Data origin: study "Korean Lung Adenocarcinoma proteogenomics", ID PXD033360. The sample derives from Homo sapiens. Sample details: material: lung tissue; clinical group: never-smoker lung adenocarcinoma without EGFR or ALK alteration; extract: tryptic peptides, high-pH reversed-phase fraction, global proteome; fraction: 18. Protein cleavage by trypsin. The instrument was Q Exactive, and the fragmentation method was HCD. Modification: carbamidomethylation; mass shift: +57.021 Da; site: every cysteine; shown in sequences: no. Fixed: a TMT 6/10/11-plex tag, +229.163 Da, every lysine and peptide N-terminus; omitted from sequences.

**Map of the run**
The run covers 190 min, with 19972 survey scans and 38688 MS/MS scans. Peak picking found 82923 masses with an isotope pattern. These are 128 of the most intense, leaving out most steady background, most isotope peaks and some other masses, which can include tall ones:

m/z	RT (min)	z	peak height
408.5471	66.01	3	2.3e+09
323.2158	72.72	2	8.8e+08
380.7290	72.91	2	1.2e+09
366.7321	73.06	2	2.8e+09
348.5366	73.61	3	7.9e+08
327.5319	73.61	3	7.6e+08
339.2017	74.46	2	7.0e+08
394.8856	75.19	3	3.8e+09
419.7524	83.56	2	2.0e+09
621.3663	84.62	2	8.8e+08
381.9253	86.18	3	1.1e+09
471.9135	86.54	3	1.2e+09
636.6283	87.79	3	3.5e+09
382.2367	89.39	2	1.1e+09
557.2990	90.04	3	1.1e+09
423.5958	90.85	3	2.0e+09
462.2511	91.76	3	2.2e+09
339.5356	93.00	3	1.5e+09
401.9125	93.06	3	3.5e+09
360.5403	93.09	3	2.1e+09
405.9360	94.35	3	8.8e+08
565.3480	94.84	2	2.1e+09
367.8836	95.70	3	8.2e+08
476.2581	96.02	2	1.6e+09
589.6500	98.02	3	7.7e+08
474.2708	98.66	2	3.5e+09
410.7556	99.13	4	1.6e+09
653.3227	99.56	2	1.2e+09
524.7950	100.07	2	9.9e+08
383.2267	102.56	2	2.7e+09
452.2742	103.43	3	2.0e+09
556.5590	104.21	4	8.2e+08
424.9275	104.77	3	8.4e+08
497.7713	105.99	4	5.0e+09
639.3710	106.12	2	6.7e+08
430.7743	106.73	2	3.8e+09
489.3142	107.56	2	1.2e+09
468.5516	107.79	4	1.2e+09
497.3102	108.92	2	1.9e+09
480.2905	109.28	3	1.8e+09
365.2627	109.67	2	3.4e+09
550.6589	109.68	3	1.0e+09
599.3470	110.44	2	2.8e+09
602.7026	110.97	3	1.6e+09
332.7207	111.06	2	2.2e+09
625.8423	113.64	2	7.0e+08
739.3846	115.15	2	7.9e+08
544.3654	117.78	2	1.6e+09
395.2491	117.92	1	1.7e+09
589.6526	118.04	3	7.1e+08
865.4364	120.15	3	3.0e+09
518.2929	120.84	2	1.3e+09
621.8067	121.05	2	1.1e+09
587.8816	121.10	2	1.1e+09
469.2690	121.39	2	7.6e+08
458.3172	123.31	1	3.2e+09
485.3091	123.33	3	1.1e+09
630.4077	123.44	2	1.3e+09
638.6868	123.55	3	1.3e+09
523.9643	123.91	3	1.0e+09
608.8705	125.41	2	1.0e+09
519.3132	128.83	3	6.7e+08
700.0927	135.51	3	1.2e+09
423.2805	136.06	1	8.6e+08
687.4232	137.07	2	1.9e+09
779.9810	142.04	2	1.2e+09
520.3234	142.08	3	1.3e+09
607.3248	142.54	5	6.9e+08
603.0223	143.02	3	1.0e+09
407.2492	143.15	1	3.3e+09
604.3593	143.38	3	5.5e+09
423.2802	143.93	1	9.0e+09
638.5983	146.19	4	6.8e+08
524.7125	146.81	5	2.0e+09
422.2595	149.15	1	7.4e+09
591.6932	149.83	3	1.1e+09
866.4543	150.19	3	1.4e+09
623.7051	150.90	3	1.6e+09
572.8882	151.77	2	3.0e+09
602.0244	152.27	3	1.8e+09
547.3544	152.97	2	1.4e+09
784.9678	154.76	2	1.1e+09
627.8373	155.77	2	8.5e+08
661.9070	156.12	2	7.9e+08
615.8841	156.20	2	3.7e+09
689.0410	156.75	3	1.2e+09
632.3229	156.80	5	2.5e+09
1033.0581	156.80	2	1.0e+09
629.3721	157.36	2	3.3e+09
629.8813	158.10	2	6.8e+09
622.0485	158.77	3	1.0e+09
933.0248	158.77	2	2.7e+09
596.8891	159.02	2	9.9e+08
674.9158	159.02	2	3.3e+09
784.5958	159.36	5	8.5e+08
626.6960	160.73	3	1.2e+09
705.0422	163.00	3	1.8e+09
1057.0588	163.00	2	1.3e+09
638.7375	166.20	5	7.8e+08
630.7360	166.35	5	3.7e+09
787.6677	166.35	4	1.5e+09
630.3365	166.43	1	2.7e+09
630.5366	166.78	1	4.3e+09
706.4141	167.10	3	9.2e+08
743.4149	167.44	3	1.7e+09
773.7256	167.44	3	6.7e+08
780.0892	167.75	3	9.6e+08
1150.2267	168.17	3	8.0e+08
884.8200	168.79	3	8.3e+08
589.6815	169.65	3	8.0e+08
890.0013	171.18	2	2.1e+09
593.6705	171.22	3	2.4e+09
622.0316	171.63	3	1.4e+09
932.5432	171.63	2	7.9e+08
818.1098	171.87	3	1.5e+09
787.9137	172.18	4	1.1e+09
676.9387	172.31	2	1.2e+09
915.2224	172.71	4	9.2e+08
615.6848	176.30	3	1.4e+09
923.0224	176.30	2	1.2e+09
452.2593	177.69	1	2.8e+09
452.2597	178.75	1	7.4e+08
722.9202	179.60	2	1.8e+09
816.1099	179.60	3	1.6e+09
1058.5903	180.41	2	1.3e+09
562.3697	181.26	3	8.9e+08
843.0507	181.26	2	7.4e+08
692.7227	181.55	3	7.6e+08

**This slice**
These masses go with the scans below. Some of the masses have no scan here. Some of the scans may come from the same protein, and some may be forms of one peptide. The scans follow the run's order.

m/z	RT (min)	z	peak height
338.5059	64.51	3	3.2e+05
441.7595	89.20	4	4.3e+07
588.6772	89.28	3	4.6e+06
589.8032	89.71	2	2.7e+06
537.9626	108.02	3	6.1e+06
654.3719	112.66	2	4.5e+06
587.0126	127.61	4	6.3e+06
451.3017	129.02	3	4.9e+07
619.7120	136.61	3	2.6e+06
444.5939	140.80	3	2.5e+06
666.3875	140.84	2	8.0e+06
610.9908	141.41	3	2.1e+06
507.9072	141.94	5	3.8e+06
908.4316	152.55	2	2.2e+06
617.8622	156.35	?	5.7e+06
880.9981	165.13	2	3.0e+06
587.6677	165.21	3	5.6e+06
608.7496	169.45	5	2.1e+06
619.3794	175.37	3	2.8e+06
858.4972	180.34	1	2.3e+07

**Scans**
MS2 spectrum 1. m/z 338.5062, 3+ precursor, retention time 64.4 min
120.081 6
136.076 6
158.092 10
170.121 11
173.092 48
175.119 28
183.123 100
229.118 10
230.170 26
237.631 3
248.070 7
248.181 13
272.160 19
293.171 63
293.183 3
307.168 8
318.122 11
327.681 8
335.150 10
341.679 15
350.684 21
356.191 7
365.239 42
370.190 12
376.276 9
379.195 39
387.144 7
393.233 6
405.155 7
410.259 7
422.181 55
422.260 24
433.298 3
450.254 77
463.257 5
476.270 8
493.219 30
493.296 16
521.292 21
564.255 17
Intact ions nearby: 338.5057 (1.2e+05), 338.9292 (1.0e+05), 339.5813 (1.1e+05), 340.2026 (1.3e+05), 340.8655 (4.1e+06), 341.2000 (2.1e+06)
Peptide call: GYAASCR - high, 99%
Protein: Transcription factor MafF (MAFF, Q9ULX9) (or a close relative)
Annotated peaks: 175.119 is y1, 335.150 is y2, 422.181 is y3, 493.219 is y4, 564.255 is y5, 450.254 is b2, 521.292 is b3, 158.092 is y1-NH3, 318.122 is y2-NH3, 405.155 is y3-NH3, 422.260 is a2, 493.296 is a3, 136.076 is imm. Y, 230.170 is intact tag

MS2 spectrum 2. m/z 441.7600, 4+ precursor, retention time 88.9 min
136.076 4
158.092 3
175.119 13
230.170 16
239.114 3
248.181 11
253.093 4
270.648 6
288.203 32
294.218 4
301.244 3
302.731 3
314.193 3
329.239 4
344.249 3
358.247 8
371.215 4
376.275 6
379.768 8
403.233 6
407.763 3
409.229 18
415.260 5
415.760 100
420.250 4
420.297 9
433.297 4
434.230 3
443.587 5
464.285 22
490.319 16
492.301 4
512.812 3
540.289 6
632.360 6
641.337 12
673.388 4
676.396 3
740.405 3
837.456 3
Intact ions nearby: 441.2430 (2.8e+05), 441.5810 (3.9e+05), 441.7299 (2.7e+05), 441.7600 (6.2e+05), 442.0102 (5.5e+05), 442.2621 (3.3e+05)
Peptide call: KQDPPVTHDLR - high, 99%
Protein: DnaJ homolog subfamily B member 1 (DNAJB1, P25685)
Annotated peaks: 175.119 is y1, 288.203 is y2, 403.233 is y3, 540.289 is y4, 270.648 is y4²⁺, 641.337 is y5, 740.405 is y6, 837.456 is y7, 294.218 is b1²⁺, 358.247 is b2²⁺, 415.760 is b3²⁺, 464.285 is b4²⁺, 512.812 is b5²⁺, 158.092 is y1-NH3, 239.114 is TH internal, 253.093 is HD internal, 230.170 is intact tag

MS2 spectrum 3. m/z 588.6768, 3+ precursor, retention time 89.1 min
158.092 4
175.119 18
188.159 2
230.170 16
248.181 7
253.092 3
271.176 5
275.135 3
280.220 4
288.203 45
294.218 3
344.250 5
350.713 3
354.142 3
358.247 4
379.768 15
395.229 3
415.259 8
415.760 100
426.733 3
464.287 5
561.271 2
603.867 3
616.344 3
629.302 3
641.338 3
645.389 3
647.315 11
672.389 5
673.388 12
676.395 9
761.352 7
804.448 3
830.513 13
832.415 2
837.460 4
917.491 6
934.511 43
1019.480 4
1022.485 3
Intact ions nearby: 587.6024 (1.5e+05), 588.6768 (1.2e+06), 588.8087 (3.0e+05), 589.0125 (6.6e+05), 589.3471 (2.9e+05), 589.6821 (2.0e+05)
Same neutral mass as scan 2, at another charge and at about the same time. The peaks in common include scan 2's b1²⁺, b2²⁺, b3²⁺, b4²⁺, y1, y2, y5 and y7.
Peptide call: KQDPPVTHDLR - high, 99%
Protein: DnaJ homolog subfamily B member 1 (DNAJB1, P25685)
Annotated peaks: 175.119 is y1, 288.203 is y2, 641.338 is y5, 837.460 is y7, 934.511 is y8, 294.218 is b1²⁺, 358.247 is b2²⁺, 830.513 is b3, 415.760 is b3²⁺, 464.287 is b4²⁺, 158.092 is y1-NH3, 271.176 is y2-NH3, 917.491 is y8-NH3, 603.867 is b7-H2O²⁺, 672.389 is b8-H2O²⁺, 253.092 is HD internal, 354.142 is THD internal, 395.229 is PPVT internal, 647.315 is PPVTHD internal, 230.170 is intact tag

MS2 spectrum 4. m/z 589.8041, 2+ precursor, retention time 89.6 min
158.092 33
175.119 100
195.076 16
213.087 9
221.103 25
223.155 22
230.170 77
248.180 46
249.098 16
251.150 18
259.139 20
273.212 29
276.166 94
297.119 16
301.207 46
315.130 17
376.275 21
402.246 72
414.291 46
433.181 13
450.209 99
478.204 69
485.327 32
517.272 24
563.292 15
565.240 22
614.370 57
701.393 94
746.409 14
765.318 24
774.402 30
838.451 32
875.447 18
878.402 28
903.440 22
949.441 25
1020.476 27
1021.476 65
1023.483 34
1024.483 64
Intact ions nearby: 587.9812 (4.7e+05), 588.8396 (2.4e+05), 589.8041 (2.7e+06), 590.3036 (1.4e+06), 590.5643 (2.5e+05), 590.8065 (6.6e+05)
Peptide call: AIAECETR - high, 99%
Protein: NAD-dependent protein deacylase sirtuin-5, mitochondrial (SIRT5, Q9NXA8)
Annotated peaks: 175.119 is y1, 276.166 is y2, 565.240 is y4, 765.318 is y6, 878.402 is y7, 301.207 is b1, 414.291 is b2, 485.327 is b3, 614.370 is b4, 774.402 is b5, 903.440 is b6, 158.092 is y1-NH3, 259.139 is y2-NH3, 273.212 is a1, 746.409 is a5, 875.447 is a6, 230.170 is intact tag

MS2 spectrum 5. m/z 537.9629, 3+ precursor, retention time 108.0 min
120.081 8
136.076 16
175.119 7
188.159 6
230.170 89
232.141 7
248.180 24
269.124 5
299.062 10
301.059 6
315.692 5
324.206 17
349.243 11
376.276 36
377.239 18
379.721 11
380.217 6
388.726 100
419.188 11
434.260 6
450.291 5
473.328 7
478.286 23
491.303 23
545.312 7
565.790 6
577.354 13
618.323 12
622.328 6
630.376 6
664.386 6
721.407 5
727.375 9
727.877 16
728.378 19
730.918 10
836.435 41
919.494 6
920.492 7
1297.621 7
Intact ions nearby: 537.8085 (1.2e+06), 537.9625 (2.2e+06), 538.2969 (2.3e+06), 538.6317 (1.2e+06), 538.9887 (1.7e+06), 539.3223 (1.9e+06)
Peptide call: FTVSGDERDK - high, 99%
Protein: N-acylethanolamine-hydrolyzing acid amidase (NAAA, Q02083)
Annotated peaks: 376.276 is y1, 491.303 is y2, 324.206 is y3²⁺, 388.726 is y4²⁺, 618.323 is y9²⁺, 377.239 is b1, 478.286 is b2, 577.354 is b3, 664.386 is b4, 721.407 is b5, 836.435 is b6, 630.376 is y3-NH3, 315.692 is y3-NH3²⁺, 379.721 is y4-H2O²⁺, 380.217 is y4-NH3²⁺, 349.243 is a1, 450.291 is a2, 120.081 is imm. F, 230.170 is intact tag

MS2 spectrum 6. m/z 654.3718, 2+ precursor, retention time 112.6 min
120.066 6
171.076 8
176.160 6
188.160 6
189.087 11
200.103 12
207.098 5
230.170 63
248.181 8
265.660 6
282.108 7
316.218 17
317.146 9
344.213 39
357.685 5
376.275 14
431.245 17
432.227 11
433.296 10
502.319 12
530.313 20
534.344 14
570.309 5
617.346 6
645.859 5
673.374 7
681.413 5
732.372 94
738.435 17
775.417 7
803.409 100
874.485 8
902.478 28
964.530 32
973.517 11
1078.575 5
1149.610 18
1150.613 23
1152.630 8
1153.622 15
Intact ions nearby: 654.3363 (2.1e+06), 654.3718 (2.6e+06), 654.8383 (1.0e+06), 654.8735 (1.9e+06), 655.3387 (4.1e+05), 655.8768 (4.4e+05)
Peptide call: NPEGFTGK - high, 99%
Protein: Flavin-containing monooxygenase 5 (FMO5, P49326)
Annotated peaks: 376.275 is y1, 433.296 is y2, 534.344 is y3, 681.413 is y4, 738.435 is y5, 964.530 is y7, 344.213 is b1, 570.309 is b3, 316.218 is a1, 645.859 is p-NH3²⁺, 230.170 is intact tag

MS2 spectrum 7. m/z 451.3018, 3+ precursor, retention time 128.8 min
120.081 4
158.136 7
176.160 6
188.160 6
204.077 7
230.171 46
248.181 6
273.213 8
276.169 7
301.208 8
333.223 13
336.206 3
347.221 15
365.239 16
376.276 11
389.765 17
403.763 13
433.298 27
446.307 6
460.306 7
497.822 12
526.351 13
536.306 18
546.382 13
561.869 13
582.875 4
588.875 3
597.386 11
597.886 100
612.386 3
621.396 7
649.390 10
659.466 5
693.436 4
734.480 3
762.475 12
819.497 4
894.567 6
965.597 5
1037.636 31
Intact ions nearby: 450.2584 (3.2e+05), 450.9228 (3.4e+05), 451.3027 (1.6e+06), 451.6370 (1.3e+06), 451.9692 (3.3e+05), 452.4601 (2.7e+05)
Peptide call: LRHGLLGK - low, 55%; alternatively LRHLGLGK - very low, 20%
These differ by one swap of neighbours.
Annotated peaks (first sequence): 376.276 is y1, 433.298 is y2, 546.382 is y3, 659.466 is y4, 693.436 is b4, 347.221 is b4²⁺, 403.763 is b5²⁺, 460.306 is b6²⁺, 230.171 is intact tag

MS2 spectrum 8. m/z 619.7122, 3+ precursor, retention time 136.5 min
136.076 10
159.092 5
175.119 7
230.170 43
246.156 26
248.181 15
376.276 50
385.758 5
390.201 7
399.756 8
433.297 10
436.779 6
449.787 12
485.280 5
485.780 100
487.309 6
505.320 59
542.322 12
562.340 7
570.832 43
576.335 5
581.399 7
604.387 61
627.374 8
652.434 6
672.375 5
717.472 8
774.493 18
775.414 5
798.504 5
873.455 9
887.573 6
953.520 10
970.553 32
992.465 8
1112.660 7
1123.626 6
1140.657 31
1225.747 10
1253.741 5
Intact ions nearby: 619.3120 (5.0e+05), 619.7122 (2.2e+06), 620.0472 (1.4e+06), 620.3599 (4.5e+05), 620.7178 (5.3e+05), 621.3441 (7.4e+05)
Peptide call: RVIAEGDLGIVEK - high, 99%
Protein: 3'(2'),5'-bisphosphate nucleotidase 1 (BPNT1, O95861)
Annotated peaks: 376.276 is y1, 505.320 is y2, 604.387 is y3, 717.472 is y4, 774.493 is y5, 887.573 is y6, 798.504 is b5, 399.756 is b5²⁺, 970.553 is b7, 485.780 is b7²⁺, 542.322 is b8²⁺, 1140.657 is b9, 570.832 is b9²⁺, 1253.741 is b10, 627.374 is b10²⁺, 487.309 is y2-H2O, 581.399 is b3-NH3, 652.434 is b4-NH3, 953.520 is b7-NH3, 1123.626 is b9-NH3, 1112.660 is a9, 1225.747 is a10, 230.170 is intact tag

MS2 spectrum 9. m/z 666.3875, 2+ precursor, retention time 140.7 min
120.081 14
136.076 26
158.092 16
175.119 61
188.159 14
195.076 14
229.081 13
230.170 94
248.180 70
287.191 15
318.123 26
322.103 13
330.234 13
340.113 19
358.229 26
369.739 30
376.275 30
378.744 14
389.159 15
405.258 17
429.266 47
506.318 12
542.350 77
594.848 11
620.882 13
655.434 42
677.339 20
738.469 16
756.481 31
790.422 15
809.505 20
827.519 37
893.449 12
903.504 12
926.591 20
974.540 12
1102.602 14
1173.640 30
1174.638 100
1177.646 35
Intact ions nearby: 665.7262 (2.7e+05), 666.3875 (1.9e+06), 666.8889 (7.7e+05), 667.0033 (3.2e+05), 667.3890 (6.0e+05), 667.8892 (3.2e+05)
Peptide call: GAALITAVACR - high, 99%
Protein: Hexokinase-2 (HK2, P52789)
Annotated peaks: 175.119 is y1, 677.339 is y6, 790.422 is y7, 903.504 is y8, 974.540 is y9, 287.191 is b1, 358.229 is b2, 429.266 is b3, 542.350 is b4, 655.434 is b5, 756.481 is b6, 827.519 is b7, 926.591 is b8, 158.092 is y1-NH3, 318.123 is y2-NH3, 389.159 is y3-NH3, 738.469 is b6-H2O, 809.505 is b7-H2O, 330.234 is a2, 230.170 is intact tag

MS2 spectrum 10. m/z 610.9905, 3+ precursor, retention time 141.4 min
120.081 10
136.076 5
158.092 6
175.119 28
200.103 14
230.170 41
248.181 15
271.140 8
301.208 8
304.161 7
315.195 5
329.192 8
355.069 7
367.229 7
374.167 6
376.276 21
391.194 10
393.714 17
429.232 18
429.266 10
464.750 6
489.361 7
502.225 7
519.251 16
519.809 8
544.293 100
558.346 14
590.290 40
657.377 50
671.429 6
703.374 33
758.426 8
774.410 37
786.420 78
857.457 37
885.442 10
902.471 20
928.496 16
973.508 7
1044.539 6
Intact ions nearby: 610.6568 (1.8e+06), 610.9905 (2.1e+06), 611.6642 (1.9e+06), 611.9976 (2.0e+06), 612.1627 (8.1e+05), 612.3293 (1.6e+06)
Peptide call: AQDLEAAQALAQSER with an M+1 precursor - high, 99%
Protein: Unconventional myosin-Vb (MYO5B, Q9ULV0)
Annotated peaks: 175.119 is y1, 304.161 is y2, 391.194 is y3, 519.251 is y4, 590.290 is y5, 703.374 is y6, 774.410 is y7, 902.471 is y8, 973.508 is y9, 1044.539 is y10, 301.208 is b1, 429.266 is b2, 544.293 is b3, 657.377 is b4, 786.420 is b5, 857.457 is b6, 928.496 is b7, 158.092 is y1-NH3, 374.167 is y3-NH3, 502.225 is y4-NH3, 885.442 is y8-NH3, 758.426 is a5, 200.103 is AQ internal, 271.140 is AAQ internal, 230.170 is intact tag

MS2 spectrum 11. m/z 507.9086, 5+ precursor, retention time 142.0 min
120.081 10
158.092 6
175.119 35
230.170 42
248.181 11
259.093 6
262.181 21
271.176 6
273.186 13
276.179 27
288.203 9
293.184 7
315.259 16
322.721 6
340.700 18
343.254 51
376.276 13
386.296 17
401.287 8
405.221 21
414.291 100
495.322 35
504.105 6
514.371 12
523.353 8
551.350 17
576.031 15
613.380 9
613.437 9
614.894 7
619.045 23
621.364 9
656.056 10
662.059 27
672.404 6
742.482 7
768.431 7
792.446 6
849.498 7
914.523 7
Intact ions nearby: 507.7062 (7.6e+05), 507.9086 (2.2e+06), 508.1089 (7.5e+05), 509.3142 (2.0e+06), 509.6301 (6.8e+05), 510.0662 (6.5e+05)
Peptide call: LAHEELEVRKEEVLILR with an M+1 precursor - high, 99%
Protein: Unconventional myosin-Vb (MYO5B, Q9ULV0)
Annotated peaks: 175.119 is y1, 288.203 is y2, 401.287 is y3, 514.371 is y4, 613.437 is y5, 742.482 is y6, 614.894 is y8²⁺, 495.322 is y10³⁺, 576.031 is y12³⁺, 619.045 is y13³⁺, 662.059 is y14³⁺, 343.254 is b1, 414.291 is b2, 551.350 is b3, 276.179 is b3²⁺, 340.700 is b4²⁺, 405.221 is b5²⁺, 158.092 is y1-NH3, 271.176 is y2-NH3, 315.259 is a1, 386.296 is a2, 523.353 is a3, 504.105 is p-H2O⁵⁺, 259.093 is EE internal, 230.170 is intact tag

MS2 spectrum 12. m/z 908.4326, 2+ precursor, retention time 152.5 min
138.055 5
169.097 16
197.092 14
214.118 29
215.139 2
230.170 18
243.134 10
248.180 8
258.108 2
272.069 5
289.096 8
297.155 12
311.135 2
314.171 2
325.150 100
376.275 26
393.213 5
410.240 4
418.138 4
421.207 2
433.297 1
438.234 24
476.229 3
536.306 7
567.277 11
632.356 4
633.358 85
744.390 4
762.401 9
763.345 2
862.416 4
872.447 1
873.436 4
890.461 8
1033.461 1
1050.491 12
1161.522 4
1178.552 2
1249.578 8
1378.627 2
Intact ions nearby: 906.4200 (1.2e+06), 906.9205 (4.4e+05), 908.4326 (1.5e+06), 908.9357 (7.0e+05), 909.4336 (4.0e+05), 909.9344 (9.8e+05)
Peptide call: unknown

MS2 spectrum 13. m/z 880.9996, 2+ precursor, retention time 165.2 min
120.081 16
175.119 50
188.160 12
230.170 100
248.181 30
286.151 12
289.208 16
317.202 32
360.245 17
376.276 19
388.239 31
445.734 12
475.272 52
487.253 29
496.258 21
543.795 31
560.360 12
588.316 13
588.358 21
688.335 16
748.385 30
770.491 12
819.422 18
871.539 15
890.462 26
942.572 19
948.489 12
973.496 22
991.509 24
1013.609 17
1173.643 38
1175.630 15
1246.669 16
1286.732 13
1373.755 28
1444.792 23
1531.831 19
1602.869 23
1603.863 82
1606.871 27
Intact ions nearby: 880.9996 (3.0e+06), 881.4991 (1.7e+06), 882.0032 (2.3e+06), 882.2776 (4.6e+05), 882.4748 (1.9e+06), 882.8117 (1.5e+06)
Peptide call: SASLCAATLAAVLQR - high, 99%
Protein: Hexokinase-2 (HK2, P52789)
Annotated peaks: 175.119 is y1, 770.491 is y7, 871.539 is y8, 942.572 is y9, 1013.609 is y10, 1173.643 is y11, 1286.732 is y12, 1373.755 is y13, 1444.792 is y14, 317.202 is b1, 388.239 is b2, 475.272 is b3, 588.358 is b4, 748.385 is b5, 819.422 is b6, 890.462 is b7, 991.509 is b8, 1175.630 is b10, 1246.669 is b11, 286.151 is y2-NH3, 973.496 is b8-H2O, 289.208 is a1, 360.245 is a2, 560.360 is a4, 230.170 is intact tag

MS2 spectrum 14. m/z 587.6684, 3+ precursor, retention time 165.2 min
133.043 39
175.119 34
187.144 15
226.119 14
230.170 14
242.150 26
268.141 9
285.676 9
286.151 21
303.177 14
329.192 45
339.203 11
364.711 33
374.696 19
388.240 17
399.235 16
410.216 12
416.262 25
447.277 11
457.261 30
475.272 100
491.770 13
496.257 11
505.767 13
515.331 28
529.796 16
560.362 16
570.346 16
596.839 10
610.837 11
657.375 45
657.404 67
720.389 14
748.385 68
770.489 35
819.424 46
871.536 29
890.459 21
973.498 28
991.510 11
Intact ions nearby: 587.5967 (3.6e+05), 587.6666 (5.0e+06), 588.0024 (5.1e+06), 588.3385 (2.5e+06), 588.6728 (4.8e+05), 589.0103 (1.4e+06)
Same neutral mass as scan 13, in a different charge state and at about the same time. Shared peaks include that scan's b3, b5, b6, b7, b8, y1, y7 and y8.
Peptide call: SASLCAATLAAVLQR - high, 99%
Protein: Hexokinase-2 (HK2, P52789)
Annotated peaks: 175.119 is y1, 303.177 is y2, 416.262 is y3, 515.331 is y4, 657.404 is y6, 770.489 is y7, 871.536 is y8, 388.240 is b2, 475.272 is b3, 748.385 is b5, 819.424 is b6, 890.459 is b7, 991.510 is b8, 286.151 is y2-NH3, 399.235 is y3-NH3, 457.261 is b3-H2O, 570.346 is b4-H2O, 973.498 is b8-H2O, 447.277 is a3, 720.389 is a5, 242.150 is LQ internal, 133.043 is imm. C(cam), 230.170 is intact tag

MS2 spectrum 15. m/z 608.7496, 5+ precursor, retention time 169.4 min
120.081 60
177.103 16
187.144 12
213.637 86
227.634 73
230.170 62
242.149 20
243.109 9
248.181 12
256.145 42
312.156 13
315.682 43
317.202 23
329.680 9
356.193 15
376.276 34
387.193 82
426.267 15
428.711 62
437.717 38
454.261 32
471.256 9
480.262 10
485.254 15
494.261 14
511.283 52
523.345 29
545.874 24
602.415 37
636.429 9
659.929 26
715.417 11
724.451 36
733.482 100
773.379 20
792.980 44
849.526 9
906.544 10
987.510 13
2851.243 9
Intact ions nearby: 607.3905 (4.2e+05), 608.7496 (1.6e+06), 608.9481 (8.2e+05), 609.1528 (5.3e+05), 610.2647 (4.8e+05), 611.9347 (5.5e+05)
Peptide call: SHGFDTLLQNLHEDLKPLFK - high, 99%
Protein: Tumor necrosis factor alpha-induced protein 2 (TNFAIP2, Q03169)
Annotated peaks: 376.276 is y1, 523.345 is y2, 636.429 is y3, 733.482 is y4, 545.874 is y5²⁺, 602.415 is y6²⁺, 659.929 is y7²⁺, 724.451 is y8²⁺, 792.980 is y9²⁺, 849.526 is y10²⁺, 906.544 is y11²⁺, 317.202 is b1, 454.261 is b2, 227.634 is b2²⁺, 511.283 is b3, 256.145 is b3²⁺, 329.680 is b4²⁺, 773.379 is b5, 387.193 is b5²⁺, 437.717 is b6²⁺, 987.510 is b7, 494.261 is b7²⁺, 428.711 is b6-H2O²⁺, 485.254 is b7-H2O²⁺, 426.267 is a2, 242.149 is LQ internal, 243.109 is QN internal, 356.193 is LQN internal, 715.417 is EDLK internal, 120.081 is imm. F, 230.170 is intact tag

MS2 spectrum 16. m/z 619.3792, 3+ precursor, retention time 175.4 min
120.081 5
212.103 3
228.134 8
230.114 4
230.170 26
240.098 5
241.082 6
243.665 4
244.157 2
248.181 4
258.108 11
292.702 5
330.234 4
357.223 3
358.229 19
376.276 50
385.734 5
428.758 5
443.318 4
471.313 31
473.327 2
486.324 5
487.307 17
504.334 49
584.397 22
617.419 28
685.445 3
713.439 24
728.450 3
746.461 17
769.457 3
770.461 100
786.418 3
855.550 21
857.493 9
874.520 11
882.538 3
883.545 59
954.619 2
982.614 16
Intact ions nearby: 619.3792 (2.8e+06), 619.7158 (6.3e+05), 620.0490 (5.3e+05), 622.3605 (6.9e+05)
Peptide call: QLLEGLVQELQK - high, 99%
Protein: Signal transducer and activator of transcription 5A (STAT5A, P42229) (or a close relative)
Annotated peaks: 376.276 is y1, 504.334 is y2, 617.419 is y3, 746.461 is y4, 874.520 is y5, 358.229 is b1, 471.313 is b2, 584.397 is b3, 713.439 is b4, 770.461 is b5, 883.545 is b6, 982.614 is b7, 486.324 is y2-H2O, 244.157 is y2-NH3²⁺, 728.450 is y4-H2O, 857.493 is y5-NH3, 428.758 is y5-H2O²⁺, 330.234 is a1, 443.318 is a2, 685.445 is a4, 855.550 is a6, 954.619 is a7, 228.134 is VQ internal, 230.114 is QE-CO internal, 240.098 is QE-H2O internal, 258.108 is QE internal, 230.170 is intact tag

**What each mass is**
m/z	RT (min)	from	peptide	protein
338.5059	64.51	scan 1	GYAASCR	MAFF (or a close relative)
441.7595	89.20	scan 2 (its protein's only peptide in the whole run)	KQDPPVTHDLR	DNAJB1 (rests on one peptide)
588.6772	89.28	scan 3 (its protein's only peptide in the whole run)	KQDPPVTHDLR	DNAJB1 (rests on one peptide)
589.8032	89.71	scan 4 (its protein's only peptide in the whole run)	AIAECETR	SIRT5 (rests on one peptide)
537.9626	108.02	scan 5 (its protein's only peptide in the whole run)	FTVSGDERDK	NAAA (rests on one peptide)
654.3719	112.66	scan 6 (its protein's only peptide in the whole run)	NPEGFTGK	FMO5 (rests on one peptide)
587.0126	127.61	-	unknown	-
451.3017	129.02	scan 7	LRHGLLGK (uncertain)	-
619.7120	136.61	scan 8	RVIAEGDLGIVEK	BPNT1
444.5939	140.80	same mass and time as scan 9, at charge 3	GAALITAVACR	HK2
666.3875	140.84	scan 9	GAALITAVACR	HK2
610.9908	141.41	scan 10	AQDLEAAQALAQSER with an M+1 precursor	MYO5B
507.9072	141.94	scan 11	LAHEELEVRKEEVLILR with an M+1 precursor	MYO5B
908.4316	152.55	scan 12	unknown	-
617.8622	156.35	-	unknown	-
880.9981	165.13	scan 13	SASLCAATLAAVLQR	HK2
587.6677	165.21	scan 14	SASLCAATLAAVLQR	HK2
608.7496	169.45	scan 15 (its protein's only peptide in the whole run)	SHGFDTLLQNLHEDLKPLFK	TNFAIP2 (rests on one peptide)
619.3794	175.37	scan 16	QLLEGLVQELQK	STAT5A (or a close relative)
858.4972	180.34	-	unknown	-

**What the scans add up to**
- Scans 9, 13 and 14: 2 peptides of Hexokinase-2 (HK2, P52789). These scans cover residues 382-396 and 900-910 of its 917 residues.
- Scans 10 and 11: 2 peptides of Unconventional myosin-Vb (MYO5B, Q9ULV0). These scans cover residues 1249-1265 and 1434-1448 of its 1848 residues.